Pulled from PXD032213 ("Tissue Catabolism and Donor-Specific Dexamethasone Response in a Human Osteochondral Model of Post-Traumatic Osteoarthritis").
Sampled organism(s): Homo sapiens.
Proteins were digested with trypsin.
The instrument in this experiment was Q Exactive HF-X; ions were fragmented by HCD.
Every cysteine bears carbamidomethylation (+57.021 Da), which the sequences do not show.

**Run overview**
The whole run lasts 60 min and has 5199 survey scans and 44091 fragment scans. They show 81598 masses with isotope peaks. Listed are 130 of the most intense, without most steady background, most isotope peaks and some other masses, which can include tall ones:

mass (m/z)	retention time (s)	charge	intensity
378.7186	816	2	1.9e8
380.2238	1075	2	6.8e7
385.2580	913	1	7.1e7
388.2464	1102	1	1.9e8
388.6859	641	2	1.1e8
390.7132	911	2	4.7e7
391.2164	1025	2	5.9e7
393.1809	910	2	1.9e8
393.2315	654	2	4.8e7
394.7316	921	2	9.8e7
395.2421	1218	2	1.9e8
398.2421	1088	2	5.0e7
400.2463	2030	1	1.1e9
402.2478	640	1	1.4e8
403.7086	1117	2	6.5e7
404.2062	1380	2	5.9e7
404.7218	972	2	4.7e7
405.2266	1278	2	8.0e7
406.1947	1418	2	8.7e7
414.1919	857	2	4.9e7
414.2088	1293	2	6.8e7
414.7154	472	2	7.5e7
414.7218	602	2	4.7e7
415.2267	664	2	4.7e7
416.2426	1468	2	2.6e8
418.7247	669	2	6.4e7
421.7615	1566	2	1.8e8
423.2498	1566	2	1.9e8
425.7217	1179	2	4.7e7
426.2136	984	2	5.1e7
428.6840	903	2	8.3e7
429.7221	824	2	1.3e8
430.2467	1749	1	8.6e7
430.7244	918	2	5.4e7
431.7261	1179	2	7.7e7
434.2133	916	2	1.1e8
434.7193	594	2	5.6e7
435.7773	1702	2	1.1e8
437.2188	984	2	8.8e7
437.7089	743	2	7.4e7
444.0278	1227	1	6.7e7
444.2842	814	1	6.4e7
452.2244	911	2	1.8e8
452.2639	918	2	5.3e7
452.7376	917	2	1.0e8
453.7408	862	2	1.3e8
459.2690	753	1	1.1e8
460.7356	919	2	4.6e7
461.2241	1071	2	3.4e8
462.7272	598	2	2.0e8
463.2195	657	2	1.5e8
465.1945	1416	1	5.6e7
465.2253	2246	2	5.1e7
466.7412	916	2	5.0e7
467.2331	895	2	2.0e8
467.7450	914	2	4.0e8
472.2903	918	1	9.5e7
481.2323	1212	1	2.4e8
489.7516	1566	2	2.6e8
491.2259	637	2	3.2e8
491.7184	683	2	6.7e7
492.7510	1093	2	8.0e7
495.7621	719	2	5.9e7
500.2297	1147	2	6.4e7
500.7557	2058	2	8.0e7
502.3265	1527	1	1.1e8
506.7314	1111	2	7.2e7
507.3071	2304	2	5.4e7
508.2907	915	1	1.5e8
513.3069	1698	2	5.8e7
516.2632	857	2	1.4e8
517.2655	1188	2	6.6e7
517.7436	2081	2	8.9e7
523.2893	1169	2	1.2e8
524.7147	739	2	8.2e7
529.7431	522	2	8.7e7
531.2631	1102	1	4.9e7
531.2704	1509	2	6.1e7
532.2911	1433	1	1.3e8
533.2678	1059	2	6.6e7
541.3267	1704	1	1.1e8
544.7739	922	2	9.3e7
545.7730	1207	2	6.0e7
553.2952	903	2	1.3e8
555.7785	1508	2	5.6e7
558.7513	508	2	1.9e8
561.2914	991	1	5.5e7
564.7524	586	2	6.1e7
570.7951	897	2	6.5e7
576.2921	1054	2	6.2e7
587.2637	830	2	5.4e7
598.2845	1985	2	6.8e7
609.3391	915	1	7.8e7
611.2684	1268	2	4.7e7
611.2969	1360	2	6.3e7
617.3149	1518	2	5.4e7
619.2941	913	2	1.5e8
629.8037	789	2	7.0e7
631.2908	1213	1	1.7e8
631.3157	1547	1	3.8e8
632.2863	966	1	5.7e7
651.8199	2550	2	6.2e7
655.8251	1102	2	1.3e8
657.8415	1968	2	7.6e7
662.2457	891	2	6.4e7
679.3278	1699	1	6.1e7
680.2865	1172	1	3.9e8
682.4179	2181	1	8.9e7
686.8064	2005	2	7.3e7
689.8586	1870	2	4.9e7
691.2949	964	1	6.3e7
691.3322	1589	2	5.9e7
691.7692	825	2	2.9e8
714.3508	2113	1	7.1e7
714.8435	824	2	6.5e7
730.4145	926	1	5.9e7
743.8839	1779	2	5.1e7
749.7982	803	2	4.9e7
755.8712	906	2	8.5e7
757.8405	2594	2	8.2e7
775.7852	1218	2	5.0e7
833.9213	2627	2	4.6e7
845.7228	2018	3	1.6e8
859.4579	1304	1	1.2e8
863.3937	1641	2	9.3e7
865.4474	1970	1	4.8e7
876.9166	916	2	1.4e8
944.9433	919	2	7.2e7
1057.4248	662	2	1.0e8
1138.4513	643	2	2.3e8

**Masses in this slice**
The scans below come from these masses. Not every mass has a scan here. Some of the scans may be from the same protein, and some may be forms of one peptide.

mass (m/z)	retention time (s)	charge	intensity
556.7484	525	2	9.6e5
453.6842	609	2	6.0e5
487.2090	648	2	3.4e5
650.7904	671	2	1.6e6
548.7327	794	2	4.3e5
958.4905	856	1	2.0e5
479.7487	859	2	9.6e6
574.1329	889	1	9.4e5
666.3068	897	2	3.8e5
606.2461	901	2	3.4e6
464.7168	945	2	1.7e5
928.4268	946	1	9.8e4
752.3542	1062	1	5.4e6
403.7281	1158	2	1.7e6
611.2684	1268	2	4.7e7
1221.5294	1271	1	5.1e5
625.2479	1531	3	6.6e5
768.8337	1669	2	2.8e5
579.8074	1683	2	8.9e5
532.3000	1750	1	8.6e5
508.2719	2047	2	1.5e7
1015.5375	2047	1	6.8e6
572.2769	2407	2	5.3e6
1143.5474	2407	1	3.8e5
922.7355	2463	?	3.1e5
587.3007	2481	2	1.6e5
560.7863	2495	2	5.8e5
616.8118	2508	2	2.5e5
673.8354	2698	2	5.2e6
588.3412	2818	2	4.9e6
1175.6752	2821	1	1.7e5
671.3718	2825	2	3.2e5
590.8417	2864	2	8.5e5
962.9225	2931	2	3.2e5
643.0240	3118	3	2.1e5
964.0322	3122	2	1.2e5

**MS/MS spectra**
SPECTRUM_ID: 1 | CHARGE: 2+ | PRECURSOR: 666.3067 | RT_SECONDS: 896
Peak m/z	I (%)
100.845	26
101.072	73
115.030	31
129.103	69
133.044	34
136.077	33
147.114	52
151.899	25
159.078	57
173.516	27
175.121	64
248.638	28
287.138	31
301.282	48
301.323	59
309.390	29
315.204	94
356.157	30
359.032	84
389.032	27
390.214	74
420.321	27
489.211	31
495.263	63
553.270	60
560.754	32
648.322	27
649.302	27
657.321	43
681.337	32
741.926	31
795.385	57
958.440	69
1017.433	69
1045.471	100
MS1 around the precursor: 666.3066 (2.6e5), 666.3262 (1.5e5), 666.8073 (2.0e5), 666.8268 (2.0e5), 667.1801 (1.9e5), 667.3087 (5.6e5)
Peak identities:
y1+ 175.121
y3+ 390.214
y4+ 553.270
y5+ 681.337
y6+ 795.385
y7+ 958.440
y8+ 1045.471
b2+ 159.078
b3+ 287.138
b4-H2O+ 356.157
immonium Q 101.072
immonium Y 136.077
Proposed sequence: TGQSYNQYSQR
Confidence in the match: 0.99
From: Fibronectin (FN1, P02751)

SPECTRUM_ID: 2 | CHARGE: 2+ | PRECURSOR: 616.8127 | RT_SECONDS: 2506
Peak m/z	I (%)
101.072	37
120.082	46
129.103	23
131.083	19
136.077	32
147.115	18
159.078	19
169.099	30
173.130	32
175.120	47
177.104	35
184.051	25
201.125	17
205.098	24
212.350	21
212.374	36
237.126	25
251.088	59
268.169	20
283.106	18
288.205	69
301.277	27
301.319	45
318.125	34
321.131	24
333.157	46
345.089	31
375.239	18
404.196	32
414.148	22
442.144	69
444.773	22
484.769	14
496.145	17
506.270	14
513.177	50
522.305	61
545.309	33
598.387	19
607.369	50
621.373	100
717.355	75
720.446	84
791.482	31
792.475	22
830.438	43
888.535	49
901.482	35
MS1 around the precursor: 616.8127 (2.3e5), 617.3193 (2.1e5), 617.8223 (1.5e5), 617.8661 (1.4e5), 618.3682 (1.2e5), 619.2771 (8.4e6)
Peak identities:
y1+ 175.120
y3+ 375.239
y4+ 522.305
y5+ 621.373
y6+ 720.446
y7+ 791.482
y8+ 888.535
y8++ 444.773
b3+ 345.089
b4+ 442.144
b5+ 513.177
y9-NH3++ 484.769
a4+ 414.148
int(PAV) 268.169
immonium F 120.082
Proposed sequence: CSN[-17.0265]PAVVFVTR
Confidence in the match: 0.75
Competing matches: something unlisted (prob. 0.25)
From: C-C motif chemokine 5 (CCL5, P13501), if the peptide is right

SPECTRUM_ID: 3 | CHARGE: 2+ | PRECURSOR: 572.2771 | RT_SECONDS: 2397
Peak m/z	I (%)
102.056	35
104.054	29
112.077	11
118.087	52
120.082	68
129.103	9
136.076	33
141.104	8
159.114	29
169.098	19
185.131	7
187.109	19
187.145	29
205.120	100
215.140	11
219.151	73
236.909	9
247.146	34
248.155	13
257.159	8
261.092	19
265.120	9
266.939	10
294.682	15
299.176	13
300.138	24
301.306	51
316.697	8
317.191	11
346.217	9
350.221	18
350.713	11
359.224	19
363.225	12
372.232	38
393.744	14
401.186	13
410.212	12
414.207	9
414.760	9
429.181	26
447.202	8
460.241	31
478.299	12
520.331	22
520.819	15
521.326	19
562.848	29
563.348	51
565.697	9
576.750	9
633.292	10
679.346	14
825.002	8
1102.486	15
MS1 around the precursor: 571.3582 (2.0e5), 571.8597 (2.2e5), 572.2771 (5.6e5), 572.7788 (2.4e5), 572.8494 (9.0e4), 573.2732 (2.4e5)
Peak identities:
y1+ 118.087
y2+ 205.120
y6+ 633.292
b2+ 247.146
b3+ 410.212
b6+ 679.346
y2-H2O+ 187.109
y4-H2O+ 447.202
a2+ 219.151
int(PAM) 300.138
int(TPAM) 401.186
int(PAME) 429.181
immonium E 102.056
immonium M 104.054
immonium F 120.082
immonium Y 136.076
Proposed sequence: FVYTPAMESV
Confidence in the match: 0.99
From: Metalloproteinase inhibitor 1 (TIMP1, P01033)

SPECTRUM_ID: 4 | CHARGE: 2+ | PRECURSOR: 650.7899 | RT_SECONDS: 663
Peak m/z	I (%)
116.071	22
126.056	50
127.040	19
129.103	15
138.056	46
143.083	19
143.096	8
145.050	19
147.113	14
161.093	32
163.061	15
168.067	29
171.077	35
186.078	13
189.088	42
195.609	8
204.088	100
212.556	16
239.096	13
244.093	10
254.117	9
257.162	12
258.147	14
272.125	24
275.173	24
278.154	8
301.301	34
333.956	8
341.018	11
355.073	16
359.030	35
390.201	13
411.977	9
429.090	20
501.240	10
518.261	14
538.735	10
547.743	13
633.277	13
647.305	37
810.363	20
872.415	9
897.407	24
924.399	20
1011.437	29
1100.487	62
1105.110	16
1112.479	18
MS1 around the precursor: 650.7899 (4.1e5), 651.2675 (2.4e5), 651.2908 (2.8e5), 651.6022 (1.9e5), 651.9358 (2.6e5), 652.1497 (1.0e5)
Peak identities:
y1+ 147.113
y2+ 275.173
y3+ 390.201
y4+ 518.261
y5+ 647.305
y6+ 810.363
y7+ 924.399
y8+ 1011.437
y9+ 1112.479
b2+ 189.088
y1-H2O+ 129.103
y2-H2O+ 257.162
y2-NH3+ 258.147
y4-NH3+ 501.240
y9-H2O++ 547.743
b2-H2O+ 171.077
b3-H2O+ 272.125
a2+ 161.093
Proposed sequence: STTSNYEQDQK
Confidence in the match: 0.99
From: Fibronectin (FN1, P02751)

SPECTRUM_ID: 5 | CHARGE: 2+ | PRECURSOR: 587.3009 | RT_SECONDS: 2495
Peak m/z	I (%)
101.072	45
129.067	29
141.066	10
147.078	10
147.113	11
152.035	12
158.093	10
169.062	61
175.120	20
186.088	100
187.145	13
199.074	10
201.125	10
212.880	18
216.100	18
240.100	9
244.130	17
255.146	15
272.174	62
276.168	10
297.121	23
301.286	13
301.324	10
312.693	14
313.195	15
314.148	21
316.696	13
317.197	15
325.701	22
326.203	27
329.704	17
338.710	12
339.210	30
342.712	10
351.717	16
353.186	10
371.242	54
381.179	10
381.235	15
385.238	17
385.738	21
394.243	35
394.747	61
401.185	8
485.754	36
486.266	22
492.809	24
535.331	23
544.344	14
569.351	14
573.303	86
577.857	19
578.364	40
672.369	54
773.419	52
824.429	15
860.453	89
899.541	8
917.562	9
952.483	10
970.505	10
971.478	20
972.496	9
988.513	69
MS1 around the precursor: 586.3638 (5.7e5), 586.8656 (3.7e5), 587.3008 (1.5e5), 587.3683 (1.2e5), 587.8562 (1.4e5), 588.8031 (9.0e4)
Peak identities:
y1+ 175.120
y2+ 272.174
y3+ 371.242
y4+ 486.266
y5+ 573.303
y6+ 672.369
y7+ 773.419
y8+ 860.453
y9+ 988.513
b2+ 186.088
b3+ 314.148
b4+ 401.185
y2-NH3+ 255.146
y9-H2O+ 970.505
y9-NH3+ 971.478
y9-H2O++ 485.754
b2-NH3+ 169.062
b3-NH3+ 297.121
a2+ 158.093
int(TV) 201.125
int(QS) 216.100
immonium Q 101.072
Proposed sequence: GQQSTVSDVPR
Confidence in the match: 0.99
From: Fibronectin (FN1, P02751)

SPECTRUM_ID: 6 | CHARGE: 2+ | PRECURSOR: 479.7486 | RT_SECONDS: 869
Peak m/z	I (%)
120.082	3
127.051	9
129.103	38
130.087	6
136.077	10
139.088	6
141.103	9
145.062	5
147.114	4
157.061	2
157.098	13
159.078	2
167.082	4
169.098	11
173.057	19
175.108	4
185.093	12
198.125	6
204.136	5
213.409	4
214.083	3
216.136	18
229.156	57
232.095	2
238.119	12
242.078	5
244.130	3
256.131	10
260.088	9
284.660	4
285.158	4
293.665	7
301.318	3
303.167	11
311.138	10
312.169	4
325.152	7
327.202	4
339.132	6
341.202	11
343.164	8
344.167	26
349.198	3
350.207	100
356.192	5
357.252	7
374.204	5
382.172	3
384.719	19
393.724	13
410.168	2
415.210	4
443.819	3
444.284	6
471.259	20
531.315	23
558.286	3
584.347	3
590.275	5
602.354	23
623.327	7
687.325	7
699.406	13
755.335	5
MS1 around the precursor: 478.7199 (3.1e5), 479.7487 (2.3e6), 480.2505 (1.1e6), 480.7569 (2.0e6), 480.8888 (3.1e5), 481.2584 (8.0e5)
Peak identities:
y2+ 229.156
y3+ 357.252
y4+ 444.284
y5+ 531.315
y6+ 602.354
y7+ 699.406
y7++ 350.207
y8++ 393.724
b2+ 173.057
b3+ 260.088
y6-H2O+ 584.347
y7-H2O++ 341.202
y8-H2O++ 384.719
b3-H2O+ 242.078
b4-H2O+ 339.132
b5-H2O+ 410.168
a2+ 145.062
a3+ 232.095
int(PA-CO) 141.103
int(SP-CO) 157.098
int(AS) 159.078
int(SP-H2O) 167.082
int(PA) 169.098
int(SP) 185.093
int(SK-H2O) 198.125
int(SK) 216.136
int(SPA-H2O) 238.119
int(SPA) 256.131
int(SSK-H2O) 285.158
int(SSK) 303.167
int(SPAS) 343.164
int(ASSK) 374.204
int(PASSK) 471.259
Proposed sequence: GDSPASSKPI
Confidence in the match: 0.99
From: Fibronectin (FN1, P02751)

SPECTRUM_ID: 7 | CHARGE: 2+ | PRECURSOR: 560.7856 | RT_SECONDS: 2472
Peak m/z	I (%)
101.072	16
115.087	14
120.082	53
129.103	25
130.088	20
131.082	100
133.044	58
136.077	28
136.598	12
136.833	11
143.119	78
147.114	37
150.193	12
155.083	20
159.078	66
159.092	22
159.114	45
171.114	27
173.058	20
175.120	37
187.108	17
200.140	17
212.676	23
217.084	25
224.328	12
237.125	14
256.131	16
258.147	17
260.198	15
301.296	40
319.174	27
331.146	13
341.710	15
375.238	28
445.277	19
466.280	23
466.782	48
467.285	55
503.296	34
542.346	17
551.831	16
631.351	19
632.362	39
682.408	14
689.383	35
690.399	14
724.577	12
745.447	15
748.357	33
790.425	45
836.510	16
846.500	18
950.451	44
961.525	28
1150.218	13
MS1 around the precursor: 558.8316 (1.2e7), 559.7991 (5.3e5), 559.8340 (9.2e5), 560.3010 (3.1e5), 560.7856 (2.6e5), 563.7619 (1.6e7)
Peak identities:
y1+ 175.120
y3+ 375.238
y4+ 503.296
y5+ 689.383
y6+ 790.425
y7+ 950.451
b2+ 171.114
b3+ 331.146
a2+ 143.119
immonium Q 101.072
immonium C(cam) 133.044
immonium W 159.092
Proposed sequence: GLCTWQSLR
Confidence in the match: 0.99
From: Metalloproteinase inhibitor 1 (TIMP1, P01033)

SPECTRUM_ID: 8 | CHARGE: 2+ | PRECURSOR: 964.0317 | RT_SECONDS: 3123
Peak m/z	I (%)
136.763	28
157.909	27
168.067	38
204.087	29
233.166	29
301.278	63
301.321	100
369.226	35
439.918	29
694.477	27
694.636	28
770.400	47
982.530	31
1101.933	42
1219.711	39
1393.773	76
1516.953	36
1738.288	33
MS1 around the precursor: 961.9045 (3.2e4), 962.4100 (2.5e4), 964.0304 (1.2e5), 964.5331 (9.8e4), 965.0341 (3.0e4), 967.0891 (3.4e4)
Peak identities:
y3+ 369.226
y6+ 770.400
y8+ 982.530
y12+ 1393.773
a2+ 233.166
Proposed sequence: FLATTPNSLLVSWQPPR
Confidence in the match: 0.90
From: Fibronectin (FN1, P02751)

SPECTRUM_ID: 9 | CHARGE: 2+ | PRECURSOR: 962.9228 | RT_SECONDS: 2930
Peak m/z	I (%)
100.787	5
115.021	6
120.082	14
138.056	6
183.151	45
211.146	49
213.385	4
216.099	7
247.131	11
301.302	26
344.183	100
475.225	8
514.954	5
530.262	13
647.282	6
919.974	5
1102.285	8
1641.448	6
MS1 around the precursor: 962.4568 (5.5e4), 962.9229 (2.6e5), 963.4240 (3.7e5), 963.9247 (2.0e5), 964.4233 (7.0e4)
Peak identities:
y2+ 247.131
y3+ 344.183
y4+ 475.225
b2+ 216.099
b5+ 530.262
int(PI-CO) 183.151
int(PI) 211.146
immonium F 120.082
Proposed sequence: TNTNVNCPIECFMPLD
Confidence in the match: 0.90
From: Fibronectin (FN1, P02751)

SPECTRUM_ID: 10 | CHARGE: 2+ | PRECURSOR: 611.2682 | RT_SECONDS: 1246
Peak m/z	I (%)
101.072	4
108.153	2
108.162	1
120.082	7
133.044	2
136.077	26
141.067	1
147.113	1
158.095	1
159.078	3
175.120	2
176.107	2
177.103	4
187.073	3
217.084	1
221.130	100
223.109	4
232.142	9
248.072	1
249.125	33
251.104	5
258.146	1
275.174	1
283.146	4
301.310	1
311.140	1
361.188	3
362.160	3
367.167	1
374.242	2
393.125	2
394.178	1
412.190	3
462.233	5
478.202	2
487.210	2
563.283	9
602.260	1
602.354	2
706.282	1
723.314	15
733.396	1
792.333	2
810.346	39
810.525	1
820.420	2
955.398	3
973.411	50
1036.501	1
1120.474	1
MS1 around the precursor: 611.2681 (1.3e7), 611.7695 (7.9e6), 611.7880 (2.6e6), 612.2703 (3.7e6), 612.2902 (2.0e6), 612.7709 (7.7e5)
Peak identities:
y1+ 175.120
y2+ 232.142
y3+ 361.188
y4+ 462.233
y5+ 563.283
y6+ 723.314
y6++ 362.160
y7+ 810.346
y8+ 973.411
y8++ 487.210
y9+ 1120.474
b2+ 249.125
b3+ 412.190
y1-NH3+ 158.095
y6-NH3+ 706.282
y7-H2O+ 792.333
y8-H2O+ 955.398
y8-H2O++ 478.202
b3-H2O+ 394.178
a2+ 221.130
precursor-H2O++ 602.260
int(EG-CO) 159.078
int(EG) 187.073
int(YS-CO) 223.109
int(SC) 248.072
int(YS) 251.104
int(FY-CO) 283.146
int(FY) 311.140
immonium F 120.082
immonium C(cam) 133.044
immonium Y 136.077
Proposed sequence: TFYSCTTEGR
Confidence in the match: 0.99
From: Fibronectin (FN1, P02751)

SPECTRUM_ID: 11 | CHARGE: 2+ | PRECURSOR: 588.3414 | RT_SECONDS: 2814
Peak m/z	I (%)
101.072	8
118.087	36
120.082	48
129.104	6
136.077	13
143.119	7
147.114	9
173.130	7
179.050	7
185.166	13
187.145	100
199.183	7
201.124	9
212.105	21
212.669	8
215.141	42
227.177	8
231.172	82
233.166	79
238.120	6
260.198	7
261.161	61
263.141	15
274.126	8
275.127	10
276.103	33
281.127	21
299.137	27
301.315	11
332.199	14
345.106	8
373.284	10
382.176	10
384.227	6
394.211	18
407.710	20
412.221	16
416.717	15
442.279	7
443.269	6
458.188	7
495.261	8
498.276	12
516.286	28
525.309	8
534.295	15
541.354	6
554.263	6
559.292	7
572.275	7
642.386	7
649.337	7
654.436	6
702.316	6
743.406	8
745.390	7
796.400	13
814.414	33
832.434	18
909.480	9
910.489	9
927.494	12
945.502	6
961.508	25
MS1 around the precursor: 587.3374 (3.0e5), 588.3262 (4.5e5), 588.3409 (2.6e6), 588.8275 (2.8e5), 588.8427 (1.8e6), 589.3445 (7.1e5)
Peak identities:
y1+ 118.087
y2+ 231.172
y6+ 642.386
b2+ 261.161
b3+ 332.199
b5+ 534.295
b7+ 745.390
b9+ 945.502
b5-H2O+ 516.286
b8-H2O+ 814.414
b9-H2O+ 927.494
a2+ 233.166
int(SL-CO) 173.130
int(LL-CO) 199.183
int(SL) 201.124
int(PN) 212.105
int(LL) 227.177
int(PNS-H2O) 281.127
int(PNS) 299.137
int(PNSL) 412.221
int(PNSLL) 525.309
immonium F 120.082
Proposed sequence: FLATTPNSLLV
Confidence in the match: 0.99
From: Fibronectin (FN1, P02751)

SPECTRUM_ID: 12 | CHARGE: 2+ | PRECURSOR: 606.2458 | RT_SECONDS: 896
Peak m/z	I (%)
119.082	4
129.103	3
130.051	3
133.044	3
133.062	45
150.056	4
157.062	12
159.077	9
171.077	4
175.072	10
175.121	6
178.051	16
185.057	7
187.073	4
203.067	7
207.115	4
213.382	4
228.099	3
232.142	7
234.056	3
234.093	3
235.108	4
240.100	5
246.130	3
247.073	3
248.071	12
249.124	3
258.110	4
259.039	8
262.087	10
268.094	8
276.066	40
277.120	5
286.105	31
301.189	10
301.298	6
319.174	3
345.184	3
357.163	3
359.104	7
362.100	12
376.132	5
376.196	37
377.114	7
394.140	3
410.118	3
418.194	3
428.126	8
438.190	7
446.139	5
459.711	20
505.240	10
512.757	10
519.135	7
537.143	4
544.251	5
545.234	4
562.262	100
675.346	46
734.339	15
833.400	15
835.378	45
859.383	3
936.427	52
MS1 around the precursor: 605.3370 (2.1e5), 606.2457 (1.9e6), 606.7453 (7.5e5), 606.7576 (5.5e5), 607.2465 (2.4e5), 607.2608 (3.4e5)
Peak identities:
y1+ 175.121
y2+ 232.142
y3+ 319.174
y4+ 376.196
y5+ 505.240
y6+ 562.262
y7+ 675.346
y8+ 835.378
y8++ 418.194
y9+ 936.427
b2+ 276.066
b3+ 377.114
b4+ 537.143
y6-H2O+ 544.251
y6-NH3+ 545.234
y9-H2O++ 459.711
b3-H2O+ 359.104
b4-H2O+ 519.135
a2+ 248.071
int(GE-CO) 159.077
int(GE) 187.073
int(CT-CO) 234.093
int(CT) 262.087
immonium C(cam) 133.044
Proposed sequence: DCTCLGEGSGR
Confidence in the match: 0.99
From: Fibronectin (FN1, P02751)

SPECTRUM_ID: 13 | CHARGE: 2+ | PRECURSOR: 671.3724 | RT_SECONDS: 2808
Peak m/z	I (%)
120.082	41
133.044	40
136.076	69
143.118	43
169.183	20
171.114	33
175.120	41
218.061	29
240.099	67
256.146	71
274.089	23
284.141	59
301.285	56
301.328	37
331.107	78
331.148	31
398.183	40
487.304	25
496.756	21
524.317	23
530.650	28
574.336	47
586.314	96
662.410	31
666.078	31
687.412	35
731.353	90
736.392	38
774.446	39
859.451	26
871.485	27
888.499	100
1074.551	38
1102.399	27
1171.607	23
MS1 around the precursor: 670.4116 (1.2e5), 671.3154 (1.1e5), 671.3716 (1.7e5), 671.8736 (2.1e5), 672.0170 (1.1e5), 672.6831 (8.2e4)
Peak identities:
y1+ 175.120
y4+ 487.304
y5+ 574.336
y6+ 687.412
y7+ 774.446
y8+ 888.499
y9+ 1074.551
y10+ 1171.607
y10++ 586.314
b2+ 171.114
a2+ 143.118
int(PWN) 398.183
Proposed sequence: VAPWNSLSLAQR
Confidence in the match: 0.99
From: Metalloproteinase inhibitor 1 (TIMP1, P01033)

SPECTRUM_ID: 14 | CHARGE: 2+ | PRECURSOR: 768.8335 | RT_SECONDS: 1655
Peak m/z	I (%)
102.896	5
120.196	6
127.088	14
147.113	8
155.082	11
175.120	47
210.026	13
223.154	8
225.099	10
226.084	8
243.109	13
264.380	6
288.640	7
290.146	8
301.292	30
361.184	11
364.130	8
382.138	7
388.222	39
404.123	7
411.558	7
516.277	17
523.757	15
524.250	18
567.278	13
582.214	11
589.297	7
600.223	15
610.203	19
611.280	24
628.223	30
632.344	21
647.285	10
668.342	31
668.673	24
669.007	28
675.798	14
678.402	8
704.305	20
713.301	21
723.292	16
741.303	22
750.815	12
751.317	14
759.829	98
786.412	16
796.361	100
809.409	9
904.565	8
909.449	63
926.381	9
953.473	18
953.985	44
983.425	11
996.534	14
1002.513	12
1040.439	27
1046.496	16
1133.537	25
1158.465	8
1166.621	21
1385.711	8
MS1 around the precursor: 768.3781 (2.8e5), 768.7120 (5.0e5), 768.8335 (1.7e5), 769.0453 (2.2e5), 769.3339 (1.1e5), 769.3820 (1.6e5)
Peak identities:
y1+ 175.120
y2+ 290.146
y3+ 361.184
y4+ 524.250
y5+ 611.280
y7+ 796.361
y8+ 909.449
y9+ 1046.496
y9++ 523.757
y10+ 1133.537
y10++ 567.278
y11++ 647.285
y12++ 675.798
y13++ 704.305
b4+ 404.123
b6+ 628.223
b7+ 741.303
b9+ 926.381
b3-H2O+ 226.084
b6-H2O+ 610.203
b7-H2O+ 723.292
b11-H2O+ 1158.465
a6+ 600.223
a7+ 713.301
precursor-H2O++ 759.829
int(SH) 225.099
Proposed sequence: EGGCSHLGQSYADR
Confidence in the match: 0.99
From: Collagen alpha-1(III) chain (COL3A1, P02461)

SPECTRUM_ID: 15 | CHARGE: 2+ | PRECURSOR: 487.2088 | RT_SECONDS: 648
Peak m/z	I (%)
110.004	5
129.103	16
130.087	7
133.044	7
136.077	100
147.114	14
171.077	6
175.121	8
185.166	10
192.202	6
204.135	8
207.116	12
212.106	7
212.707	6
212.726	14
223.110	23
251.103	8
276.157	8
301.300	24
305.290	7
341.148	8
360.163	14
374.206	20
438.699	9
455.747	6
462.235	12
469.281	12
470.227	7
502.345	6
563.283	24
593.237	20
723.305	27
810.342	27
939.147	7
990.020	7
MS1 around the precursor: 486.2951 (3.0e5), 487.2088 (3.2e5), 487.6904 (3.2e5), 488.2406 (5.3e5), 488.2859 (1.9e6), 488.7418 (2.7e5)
Compared with scan 10, this peptide measures about 248.12 Da lighter. The peaks in common include scan 10's y1+, y4+, y5+, y6+ and y7+.
Peak identities:
y1+ 175.121
y4+ 462.235
y5+ 563.283
y6+ 723.305
y7+ 810.342
b2+ 251.103
a2+ 223.110
immonium C(cam) 133.044
immonium Y 136.077
Proposed sequence: YSCTTEGR
Confidence in the match: 0.99
From: Fibronectin (FN1, P02751)

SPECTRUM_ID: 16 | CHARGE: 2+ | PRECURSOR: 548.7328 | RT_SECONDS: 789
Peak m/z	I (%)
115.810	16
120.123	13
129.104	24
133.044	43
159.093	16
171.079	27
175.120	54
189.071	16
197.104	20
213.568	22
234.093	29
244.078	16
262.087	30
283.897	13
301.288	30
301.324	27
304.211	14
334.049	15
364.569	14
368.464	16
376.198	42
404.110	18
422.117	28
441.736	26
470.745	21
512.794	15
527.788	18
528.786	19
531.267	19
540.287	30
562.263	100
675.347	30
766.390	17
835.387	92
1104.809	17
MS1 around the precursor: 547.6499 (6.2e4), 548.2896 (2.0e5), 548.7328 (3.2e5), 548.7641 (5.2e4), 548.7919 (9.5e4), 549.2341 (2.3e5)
Relative to scan 12, the neutral mass is about 115.03 Da lighter. Shared peaks include that scan's y1+, y4+, y6+, y7+ and y8+. Moved by the same mass: that scan's b3+ to 262.087 (b2+ here), b4+ to 422.117 (b3+ here).
Peak identities:
y1+ 175.120
y4+ 376.198
y6+ 562.263
y7+ 675.347
y8+ 835.387
b2+ 262.087
b3+ 422.117
b2-H2O+ 244.078
b3-H2O+ 404.110
a1+ 133.044
a2+ 234.093
Proposed sequence: CTCLGEGSGR
Confidence in the match: 0.99
From: Fibronectin (FN1, P02751)

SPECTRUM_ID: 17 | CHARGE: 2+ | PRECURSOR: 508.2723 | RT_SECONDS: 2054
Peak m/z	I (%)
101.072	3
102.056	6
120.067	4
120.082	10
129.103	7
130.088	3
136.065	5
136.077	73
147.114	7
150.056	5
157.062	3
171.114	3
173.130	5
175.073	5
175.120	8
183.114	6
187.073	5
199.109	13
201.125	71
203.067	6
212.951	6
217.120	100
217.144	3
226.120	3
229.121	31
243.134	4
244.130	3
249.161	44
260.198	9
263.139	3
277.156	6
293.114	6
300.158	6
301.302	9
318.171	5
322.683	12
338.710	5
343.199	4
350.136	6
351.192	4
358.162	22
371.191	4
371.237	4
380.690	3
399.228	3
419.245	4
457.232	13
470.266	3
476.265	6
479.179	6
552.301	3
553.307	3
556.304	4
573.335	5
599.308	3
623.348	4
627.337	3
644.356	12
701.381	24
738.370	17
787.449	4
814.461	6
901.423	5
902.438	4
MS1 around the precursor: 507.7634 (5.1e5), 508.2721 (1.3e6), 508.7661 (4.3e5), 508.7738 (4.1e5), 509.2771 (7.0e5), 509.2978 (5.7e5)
Peak identities:
y1+ 120.067
y2+ 217.120
y3+ 318.171
b2+ 229.121
b3+ 358.162
b4+ 457.232
b5+ 556.304
b6+ 627.337
y1-H2O+ 102.056
y2-H2O+ 199.109
y3-H2O+ 300.158
y4-H2O+ 371.191
a2+ 201.125
int(VA) 171.114
int(AAT-H2O) 226.120
int(LE) 243.134
int(AAT) 244.130
int(VAAT) 343.199
int(EVVA) 399.228
Proposed sequence: DLEVVAATPT
Confidence in the match: 0.99
From: Fibronectin (FN1, P02751)

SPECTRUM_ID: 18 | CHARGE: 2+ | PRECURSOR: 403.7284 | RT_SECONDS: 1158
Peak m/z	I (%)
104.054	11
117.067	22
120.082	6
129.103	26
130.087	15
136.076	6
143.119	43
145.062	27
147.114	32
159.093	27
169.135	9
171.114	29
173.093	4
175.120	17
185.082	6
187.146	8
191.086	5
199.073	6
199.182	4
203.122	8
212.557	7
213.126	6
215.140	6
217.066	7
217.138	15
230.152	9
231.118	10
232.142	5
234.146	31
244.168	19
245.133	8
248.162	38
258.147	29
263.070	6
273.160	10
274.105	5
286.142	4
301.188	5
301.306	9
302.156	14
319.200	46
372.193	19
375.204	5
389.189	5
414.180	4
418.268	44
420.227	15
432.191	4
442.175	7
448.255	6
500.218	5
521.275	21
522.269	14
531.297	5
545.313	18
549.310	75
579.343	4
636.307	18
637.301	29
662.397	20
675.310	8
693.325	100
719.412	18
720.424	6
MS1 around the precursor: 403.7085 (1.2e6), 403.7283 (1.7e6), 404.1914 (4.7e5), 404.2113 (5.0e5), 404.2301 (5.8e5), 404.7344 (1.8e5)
Peak identities:
y1+ 147.114
y2+ 248.162
y3+ 319.200
y4+ 418.268
y5+ 549.310
y6+ 662.397
y7+ 719.412
b2+ 145.062
b3+ 258.147
b4+ 389.189
y1-H2O+ 129.103
y1-NH3+ 130.087
y3-H2O+ 301.188
y5-H2O+ 531.297
a2+ 117.067
a3+ 230.152
int(GLM) 302.156
immonium M 104.054
Proposed sequence: SGLMVATK
Confidence in the match: 0.99
From: Fibronectin (FN1, P02751)

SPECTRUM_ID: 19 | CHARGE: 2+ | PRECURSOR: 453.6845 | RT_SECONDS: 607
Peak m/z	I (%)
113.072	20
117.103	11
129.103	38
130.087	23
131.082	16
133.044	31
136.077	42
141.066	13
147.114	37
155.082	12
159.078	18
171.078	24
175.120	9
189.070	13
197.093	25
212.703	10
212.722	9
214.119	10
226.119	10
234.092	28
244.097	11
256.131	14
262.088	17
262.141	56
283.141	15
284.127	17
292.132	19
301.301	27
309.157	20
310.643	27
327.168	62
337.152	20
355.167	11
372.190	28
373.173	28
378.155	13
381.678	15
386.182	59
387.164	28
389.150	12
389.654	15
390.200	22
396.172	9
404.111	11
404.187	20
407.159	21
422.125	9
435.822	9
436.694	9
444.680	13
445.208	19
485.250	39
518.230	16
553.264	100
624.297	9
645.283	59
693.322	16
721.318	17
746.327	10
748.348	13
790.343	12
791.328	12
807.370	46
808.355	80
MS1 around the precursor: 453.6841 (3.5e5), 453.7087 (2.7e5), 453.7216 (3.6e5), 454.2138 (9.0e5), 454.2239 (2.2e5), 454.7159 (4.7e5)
Peak identities:
y1+ 175.120
y4+ 386.182
y5+ 485.250
y6+ 645.283
y7+ 746.327
b2+ 262.088
b3+ 422.125
b3-H2O+ 404.111
a1+ 133.044
a2+ 234.092
precursor-H2O++ 444.680
Proposed sequence: CTCVGN[-17.0265]GR
Confidence in the match: 0.70
Competing matches: something unlisted (prob. 0.30)
From: Fibronectin (FN1, P02751), if the peptide is right

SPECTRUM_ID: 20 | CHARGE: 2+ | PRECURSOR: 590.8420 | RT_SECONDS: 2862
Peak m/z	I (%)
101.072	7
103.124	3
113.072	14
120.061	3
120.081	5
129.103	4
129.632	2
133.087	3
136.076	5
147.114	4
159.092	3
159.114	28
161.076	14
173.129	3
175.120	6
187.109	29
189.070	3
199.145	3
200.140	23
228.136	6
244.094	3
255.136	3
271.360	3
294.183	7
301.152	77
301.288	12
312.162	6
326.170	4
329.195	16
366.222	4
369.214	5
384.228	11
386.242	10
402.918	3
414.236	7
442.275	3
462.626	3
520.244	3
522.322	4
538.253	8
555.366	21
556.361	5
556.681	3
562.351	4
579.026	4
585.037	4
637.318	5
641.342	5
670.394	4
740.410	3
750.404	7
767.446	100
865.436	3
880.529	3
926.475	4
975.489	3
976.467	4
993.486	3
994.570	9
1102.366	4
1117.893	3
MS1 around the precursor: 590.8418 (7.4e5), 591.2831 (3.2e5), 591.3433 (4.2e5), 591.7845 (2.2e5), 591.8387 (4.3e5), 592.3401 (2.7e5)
Peak identities:
y1+ 175.120
y3+ 329.195
y4+ 442.275
y5+ 555.366
y6+ 670.394
y7+ 767.446
y7++ 384.228
y8+ 880.529
y9+ 994.570
b2+ 187.109
b3+ 301.152
b4+ 414.236
y3-NH3+ 312.162
a2+ 159.114
a4+ 386.242
int(NI-CO) 200.140
int(NI) 228.136
int(IPD) 326.170
Proposed sequence: SVNIPDLLPGR
Confidence in the match: 0.99
From: Fibronectin (FN1, P02751)

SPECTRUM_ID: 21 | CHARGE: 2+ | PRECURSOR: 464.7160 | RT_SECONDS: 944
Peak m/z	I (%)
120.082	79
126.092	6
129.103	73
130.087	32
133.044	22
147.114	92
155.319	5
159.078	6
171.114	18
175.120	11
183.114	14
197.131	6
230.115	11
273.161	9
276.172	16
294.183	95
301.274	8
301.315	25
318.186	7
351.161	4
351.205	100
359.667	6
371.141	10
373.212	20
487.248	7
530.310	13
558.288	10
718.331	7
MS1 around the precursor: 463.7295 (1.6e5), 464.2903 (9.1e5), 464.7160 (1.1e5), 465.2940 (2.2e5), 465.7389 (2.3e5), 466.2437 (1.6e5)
Peak identities:
y1+ 147.114
y3+ 373.212
y4+ 487.248
y5+ 558.288
y6+ 718.331
y6++ 359.667
b3+ 371.141
y1-H2O+ 129.103
y1-NH3+ 130.087
a2+ 183.114
immonium C(cam) 133.044
Proposed sequence: [-17.0265]-QVCANPEK
Confidence in the match: 0.99
From: C-C motif chemokine 5 (CCL5, P13501)

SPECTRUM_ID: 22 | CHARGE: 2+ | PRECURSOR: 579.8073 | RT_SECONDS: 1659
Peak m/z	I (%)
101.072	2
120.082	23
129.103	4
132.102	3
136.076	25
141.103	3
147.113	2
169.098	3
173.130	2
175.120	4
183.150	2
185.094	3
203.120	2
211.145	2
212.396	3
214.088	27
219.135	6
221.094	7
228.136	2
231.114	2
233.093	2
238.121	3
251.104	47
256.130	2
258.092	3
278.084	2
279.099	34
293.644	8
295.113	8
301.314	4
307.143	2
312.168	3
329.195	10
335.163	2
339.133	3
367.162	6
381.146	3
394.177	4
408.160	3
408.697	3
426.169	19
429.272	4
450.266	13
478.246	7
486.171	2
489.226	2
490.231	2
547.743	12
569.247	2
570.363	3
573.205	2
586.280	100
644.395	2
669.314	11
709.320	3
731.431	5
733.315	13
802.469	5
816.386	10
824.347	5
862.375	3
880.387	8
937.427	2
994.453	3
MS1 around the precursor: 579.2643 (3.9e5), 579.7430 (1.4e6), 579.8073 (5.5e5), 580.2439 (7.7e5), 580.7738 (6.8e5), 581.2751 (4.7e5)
Relative to scan 6, this peptide measures about 200.12 Da heavier. Moved by the same mass, divided by the ion's charge: scan 6's y2+ to 429.272 (y4+ here), y4+ to 644.395 (y6+ here), y5+ to 731.431 (y7+ here), y6+ to 802.469 (y8+ here), y7++ to 450.266 (y9++ here).
Peak identities:
y1+ 132.102
y2+ 219.135
y4+ 429.272
y6+ 644.395
y7+ 731.431
y8+ 802.469
y9++ 450.266
b4-H2O+ 339.133
Proposed sequence: GDSPASSKPISI
Confidence in the match: 0.90
From: Fibronectin (FN1, P02751)

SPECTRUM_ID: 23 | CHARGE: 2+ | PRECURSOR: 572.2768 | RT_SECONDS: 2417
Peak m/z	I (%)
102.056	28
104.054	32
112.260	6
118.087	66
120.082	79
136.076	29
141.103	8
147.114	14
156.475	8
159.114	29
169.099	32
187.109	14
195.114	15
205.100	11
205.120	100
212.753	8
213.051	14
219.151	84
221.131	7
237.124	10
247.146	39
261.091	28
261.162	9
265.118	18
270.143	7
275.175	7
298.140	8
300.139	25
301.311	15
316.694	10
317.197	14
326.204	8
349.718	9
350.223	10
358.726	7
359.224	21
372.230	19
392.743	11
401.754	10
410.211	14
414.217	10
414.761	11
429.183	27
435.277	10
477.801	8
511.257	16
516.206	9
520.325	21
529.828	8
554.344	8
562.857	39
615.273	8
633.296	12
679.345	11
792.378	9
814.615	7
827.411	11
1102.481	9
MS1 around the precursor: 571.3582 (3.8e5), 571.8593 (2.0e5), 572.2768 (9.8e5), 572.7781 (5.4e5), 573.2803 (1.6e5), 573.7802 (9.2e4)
Same precursor as scan 3 and at about the same time. Recurring here: that scan's b2+, b3+, b6+, y1+, y2+ and y6+.
Peak identities:
y1+ 118.087
y2+ 205.120
y6+ 633.296
b2+ 247.146
b3+ 410.211
b4+ 511.257
b6+ 679.345
y2-H2O+ 187.109
b7-H2O+ 792.378
a2+ 219.151
int(PA-CO) 141.103
int(PA) 169.099
int(YT-CO) 237.124
int(ME) 261.091
int(YT) 265.118
int(PAM) 300.139
int(PAME) 429.183
immonium E 102.056
immonium M 104.054
immonium F 120.082
immonium Y 136.076
Proposed sequence: FVYTPAMESV
Confidence in the match: 0.99
From: Metalloproteinase inhibitor 1 (TIMP1, P01033)

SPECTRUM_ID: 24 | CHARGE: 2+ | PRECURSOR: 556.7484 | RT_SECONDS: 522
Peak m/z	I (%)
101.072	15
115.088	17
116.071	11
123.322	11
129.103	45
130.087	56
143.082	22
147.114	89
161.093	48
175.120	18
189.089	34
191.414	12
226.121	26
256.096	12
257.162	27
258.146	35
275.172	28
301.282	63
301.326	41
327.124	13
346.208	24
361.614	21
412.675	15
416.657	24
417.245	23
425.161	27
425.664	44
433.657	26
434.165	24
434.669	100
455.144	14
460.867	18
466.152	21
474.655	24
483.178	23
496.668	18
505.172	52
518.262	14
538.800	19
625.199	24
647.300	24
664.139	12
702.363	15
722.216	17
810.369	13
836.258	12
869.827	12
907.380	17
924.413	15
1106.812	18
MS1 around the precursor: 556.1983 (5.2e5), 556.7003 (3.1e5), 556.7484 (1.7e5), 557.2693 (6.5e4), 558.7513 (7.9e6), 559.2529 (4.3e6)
Against scan 4, the neutral mass is about 188.08 Da lighter. Shared peaks include scan 4's y1+, y2+, y4+, y5+, y6+ and y7+.
Peak identities:
y1+ 147.114
y2+ 275.172
y4+ 518.262
y5+ 647.300
y6+ 810.369
y7+ 924.413
b2+ 189.089
y1-H2O+ 129.103
y1-NH3+ 130.087
y2-H2O+ 257.162
y2-NH3+ 258.146
y7-NH3+ 907.380
a2+ 161.093
immonium Q 101.072
Proposed sequence: TSNYEQDQK
Confidence in the match: 0.99
From: Fibronectin (FN1, P02751)

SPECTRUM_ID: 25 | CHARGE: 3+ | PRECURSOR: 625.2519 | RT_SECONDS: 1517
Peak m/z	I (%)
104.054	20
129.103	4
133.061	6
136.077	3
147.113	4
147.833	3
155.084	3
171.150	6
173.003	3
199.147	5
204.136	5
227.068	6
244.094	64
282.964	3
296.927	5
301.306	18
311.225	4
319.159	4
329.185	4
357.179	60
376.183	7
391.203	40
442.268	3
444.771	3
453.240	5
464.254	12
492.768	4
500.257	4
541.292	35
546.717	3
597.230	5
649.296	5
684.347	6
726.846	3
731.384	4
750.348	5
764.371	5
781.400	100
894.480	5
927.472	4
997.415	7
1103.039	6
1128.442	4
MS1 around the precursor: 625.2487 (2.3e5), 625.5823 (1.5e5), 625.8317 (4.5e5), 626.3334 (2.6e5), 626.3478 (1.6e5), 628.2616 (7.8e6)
Peak identities:
y1+ 147.113
y2+ 204.136
y3+ 319.159
y4+ 376.183
y6+ 649.296
y7+ 750.348
y9+ 997.415
y10+ 1128.442
y1-H2O+ 129.103
b6-H2O+ 597.230
immonium M 104.054
Proposed sequence: QGEN[+0.9840]GQMMSCTCLGN[+0.9840]GK
Confidence in the match: 0.55
Competing matches: QGENGQMMSCTCLGN[+0.9840]GK picked at isotope +1 (prob. 0.25); something unlisted (prob. 0.20)
From: Fibronectin (FN1, P02751), if the peptide is right

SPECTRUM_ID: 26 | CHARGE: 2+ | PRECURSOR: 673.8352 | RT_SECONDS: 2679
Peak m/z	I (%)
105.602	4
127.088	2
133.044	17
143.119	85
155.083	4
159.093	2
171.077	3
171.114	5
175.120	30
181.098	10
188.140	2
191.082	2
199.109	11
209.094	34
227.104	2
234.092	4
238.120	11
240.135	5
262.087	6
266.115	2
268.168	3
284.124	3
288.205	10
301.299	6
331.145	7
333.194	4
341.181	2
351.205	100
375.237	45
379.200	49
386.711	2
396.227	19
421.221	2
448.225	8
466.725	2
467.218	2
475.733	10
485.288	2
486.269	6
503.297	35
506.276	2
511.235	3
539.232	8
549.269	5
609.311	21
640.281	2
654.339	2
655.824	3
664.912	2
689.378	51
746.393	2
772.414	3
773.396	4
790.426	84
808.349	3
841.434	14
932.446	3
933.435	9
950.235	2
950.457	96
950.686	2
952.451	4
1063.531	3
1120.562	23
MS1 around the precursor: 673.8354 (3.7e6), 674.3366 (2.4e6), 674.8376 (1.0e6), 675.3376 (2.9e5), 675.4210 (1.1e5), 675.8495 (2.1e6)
Compared with scan 7, the neutral mass is about 226.10 Da heavier. Recurring here: scan 7's y1+, y3+, y4+, y5+, y6+ and y7+.
Peak identities:
y1+ 175.120
y2+ 288.205
y3+ 375.237
y4+ 503.297
y5+ 689.378
y6+ 790.426
y7+ 950.457
y7++ 475.733
y9+ 1120.562
y10++ 609.311
b2+ 227.104
b3+ 284.124
y4-H2O+ 485.288
y4-NH3+ 486.269
y6-H2O+ 772.414
y6-NH3+ 773.396
y6-H2O++ 386.711
y7-H2O+ 932.446
y7-NH3+ 933.435
y7-H2O++ 466.725
y7-NH3++ 467.218
b2-H2O+ 209.094
b3-H2O+ 266.115
b4-H2O+ 379.200
b5-H2O+ 539.232
b6-H2O+ 640.281
a2+ 199.109
int(PG-CO) 127.088
int(GL-CO) 143.119
int(PG) 155.083
int(GL) 171.114
int(CT-CO) 234.092
int(CT) 262.087
int(PGL) 268.168
int(GLC) 331.145
immonium C(cam) 133.044
immonium W 159.093
Proposed sequence: EPGLCTWQSLR
Confidence in the match: 0.99
From: Metalloproteinase inhibitor 1 (TIMP1, P01033)

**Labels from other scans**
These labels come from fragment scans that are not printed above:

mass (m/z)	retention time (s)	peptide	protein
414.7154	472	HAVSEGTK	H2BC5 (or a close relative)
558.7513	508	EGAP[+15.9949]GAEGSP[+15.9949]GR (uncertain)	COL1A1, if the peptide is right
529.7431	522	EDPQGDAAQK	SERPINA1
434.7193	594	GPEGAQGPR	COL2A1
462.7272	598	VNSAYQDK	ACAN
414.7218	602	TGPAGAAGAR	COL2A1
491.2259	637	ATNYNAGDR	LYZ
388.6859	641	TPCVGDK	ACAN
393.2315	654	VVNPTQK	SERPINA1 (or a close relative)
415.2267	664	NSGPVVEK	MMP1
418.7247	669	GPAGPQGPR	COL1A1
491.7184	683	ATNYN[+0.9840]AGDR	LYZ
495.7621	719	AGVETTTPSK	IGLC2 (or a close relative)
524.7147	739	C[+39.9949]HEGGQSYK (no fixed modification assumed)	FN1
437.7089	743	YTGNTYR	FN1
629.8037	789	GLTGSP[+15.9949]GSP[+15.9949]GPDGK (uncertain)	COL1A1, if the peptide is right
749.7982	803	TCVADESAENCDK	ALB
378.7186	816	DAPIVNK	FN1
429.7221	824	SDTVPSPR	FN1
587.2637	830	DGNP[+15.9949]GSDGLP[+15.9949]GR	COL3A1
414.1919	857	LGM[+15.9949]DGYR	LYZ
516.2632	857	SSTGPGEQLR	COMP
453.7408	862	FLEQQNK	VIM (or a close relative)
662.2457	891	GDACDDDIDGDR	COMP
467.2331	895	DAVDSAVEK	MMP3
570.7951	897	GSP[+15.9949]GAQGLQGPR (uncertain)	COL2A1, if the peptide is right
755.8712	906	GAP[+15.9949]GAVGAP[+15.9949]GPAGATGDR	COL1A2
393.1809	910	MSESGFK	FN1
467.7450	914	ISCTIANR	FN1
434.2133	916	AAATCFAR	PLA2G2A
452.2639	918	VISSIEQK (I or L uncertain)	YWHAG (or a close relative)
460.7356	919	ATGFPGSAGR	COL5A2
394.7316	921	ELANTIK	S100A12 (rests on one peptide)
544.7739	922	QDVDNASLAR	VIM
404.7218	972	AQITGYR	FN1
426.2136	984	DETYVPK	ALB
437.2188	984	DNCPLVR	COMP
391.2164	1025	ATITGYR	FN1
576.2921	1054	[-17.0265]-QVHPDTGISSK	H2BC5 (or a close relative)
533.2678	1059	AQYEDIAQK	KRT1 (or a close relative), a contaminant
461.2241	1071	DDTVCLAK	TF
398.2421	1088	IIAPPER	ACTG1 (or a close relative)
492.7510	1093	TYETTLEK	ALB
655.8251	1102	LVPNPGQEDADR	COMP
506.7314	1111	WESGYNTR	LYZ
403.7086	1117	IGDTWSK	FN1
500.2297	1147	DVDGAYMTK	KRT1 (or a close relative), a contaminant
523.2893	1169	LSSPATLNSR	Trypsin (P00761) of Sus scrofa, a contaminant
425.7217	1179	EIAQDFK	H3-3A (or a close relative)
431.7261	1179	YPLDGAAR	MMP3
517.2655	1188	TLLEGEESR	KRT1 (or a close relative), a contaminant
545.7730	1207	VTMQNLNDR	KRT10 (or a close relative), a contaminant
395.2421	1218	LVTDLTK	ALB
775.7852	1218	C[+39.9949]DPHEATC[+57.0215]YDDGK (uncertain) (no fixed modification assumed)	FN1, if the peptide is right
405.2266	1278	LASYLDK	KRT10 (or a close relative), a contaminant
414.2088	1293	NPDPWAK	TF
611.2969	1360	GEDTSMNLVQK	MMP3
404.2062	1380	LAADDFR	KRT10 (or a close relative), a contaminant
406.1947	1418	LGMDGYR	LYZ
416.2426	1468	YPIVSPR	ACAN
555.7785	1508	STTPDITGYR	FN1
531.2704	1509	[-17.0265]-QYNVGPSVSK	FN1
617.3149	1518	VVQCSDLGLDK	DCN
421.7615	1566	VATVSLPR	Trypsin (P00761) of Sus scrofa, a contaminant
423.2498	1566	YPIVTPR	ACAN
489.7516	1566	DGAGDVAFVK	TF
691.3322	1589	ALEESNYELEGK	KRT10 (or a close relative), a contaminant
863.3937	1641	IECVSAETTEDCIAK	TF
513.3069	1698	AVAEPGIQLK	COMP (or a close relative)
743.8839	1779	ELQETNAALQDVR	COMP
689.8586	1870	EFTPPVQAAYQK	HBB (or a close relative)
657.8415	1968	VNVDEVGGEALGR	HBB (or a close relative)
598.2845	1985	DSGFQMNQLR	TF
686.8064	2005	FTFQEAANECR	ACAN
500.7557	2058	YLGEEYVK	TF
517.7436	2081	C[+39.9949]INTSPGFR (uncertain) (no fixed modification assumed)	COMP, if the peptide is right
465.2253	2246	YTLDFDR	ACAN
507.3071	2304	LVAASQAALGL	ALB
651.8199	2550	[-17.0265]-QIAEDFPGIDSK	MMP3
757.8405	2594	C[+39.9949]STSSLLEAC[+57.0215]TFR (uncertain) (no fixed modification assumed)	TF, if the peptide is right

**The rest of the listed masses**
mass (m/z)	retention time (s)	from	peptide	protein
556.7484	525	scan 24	TSNYEQDQK	FN1
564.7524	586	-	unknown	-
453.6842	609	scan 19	CTCVGN[-17.0265]GR (uncertain)	FN1, if the peptide is right
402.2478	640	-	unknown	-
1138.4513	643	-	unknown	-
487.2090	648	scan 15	YSCTTEGR	FN1
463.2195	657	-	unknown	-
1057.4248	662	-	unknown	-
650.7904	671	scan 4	STTSNYEQDQK	FN1
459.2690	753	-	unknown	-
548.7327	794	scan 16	CTCLGEGSGR	FN1
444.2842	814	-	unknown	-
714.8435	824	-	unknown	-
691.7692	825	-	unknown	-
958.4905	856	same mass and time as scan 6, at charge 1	GDSPASSKPI	FN1
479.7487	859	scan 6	GDSPASSKPI	FN1
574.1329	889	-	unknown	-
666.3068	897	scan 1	TGQSYNQYSQR	FN1
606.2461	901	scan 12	DCTCLGEGSGR	FN1
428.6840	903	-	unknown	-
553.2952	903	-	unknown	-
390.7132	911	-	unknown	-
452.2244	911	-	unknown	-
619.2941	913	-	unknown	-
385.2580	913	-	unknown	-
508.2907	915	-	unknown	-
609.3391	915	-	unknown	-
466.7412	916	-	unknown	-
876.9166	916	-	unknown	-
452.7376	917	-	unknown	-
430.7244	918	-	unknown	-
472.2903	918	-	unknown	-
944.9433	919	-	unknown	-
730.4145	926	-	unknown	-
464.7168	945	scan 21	[-17.0265]-QVCANPEK	CCL5
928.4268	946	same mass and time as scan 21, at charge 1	[-17.0265]-QVCANPEK	CCL5
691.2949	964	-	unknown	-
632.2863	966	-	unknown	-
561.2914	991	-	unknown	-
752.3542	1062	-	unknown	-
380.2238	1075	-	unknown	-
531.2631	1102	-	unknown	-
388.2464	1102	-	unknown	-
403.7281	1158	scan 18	SGLMVATK	FN1
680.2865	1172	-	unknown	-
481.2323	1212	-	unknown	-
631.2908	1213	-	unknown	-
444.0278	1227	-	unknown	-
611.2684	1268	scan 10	TFYSCTTEGR	FN1
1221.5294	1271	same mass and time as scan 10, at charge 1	TFYSCTTEGR	FN1
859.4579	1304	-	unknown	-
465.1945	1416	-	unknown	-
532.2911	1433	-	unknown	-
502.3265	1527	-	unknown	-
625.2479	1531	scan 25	QGEN[+0.9840]GQMMSCTCLGN[+0.9840]GK (uncertain)	FN1, if the peptide is right
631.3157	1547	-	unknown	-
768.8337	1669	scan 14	EGGCSHLGQSYADR	COL3A1
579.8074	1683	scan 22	GDSPASSKPISI	FN1
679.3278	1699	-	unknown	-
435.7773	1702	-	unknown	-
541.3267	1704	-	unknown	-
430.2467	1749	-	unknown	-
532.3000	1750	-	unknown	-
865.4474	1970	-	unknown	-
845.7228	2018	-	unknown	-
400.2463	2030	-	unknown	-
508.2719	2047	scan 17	DLEVVAATPT	FN1
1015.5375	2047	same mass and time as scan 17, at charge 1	DLEVVAATPT	FN1
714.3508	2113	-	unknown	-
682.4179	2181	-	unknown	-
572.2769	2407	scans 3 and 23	FVYTPAMESV	TIMP1
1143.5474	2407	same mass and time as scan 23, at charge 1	FVYTPAMESV	TIMP1
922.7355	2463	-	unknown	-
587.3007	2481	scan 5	GQQSTVSDVPR	FN1
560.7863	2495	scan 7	GLCTWQSLR	TIMP1
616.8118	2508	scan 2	CSN[-17.0265]PAVVFVTR (uncertain)	CCL5, if the peptide is right
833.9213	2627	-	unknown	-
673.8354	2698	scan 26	EPGLCTWQSLR	TIMP1
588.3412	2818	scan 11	FLATTPNSLLV	FN1
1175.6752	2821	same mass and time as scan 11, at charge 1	FLATTPNSLLV	FN1
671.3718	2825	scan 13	VAPWNSLSLAQR	TIMP1
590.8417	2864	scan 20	SVNIPDLLPGR	FN1
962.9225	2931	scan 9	TNTNVNCPIECFMPLD	FN1
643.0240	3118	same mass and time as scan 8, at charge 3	FLATTPNSLLVSWQPPR	FN1
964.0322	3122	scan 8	FLATTPNSLLVSWQPPR	FN1

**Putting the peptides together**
- Scans 1, 4, 5, 6, 8, 9, 10, 11, 12, 15, 16, 17, 18, 20, 22 and 24: 16 peptides of Fibronectin (FN1, P02751). These scans cover residues 212-222, 370-379, 387-397, 774-784, 1533-1553, 1616-1627, 1871-1878, 2002-2018, 2437-2447 and 2452-2467 of its 2477 residues. Scans 19 and 25 may belong here too.
- Scans 3, 7, 13, 23 and 26: 4 peptides of Metalloproteinase inhibitor 1 (TIMP1, P01033). These scans cover residues 83-92, 125-136 and 193-203 of its 207 residues.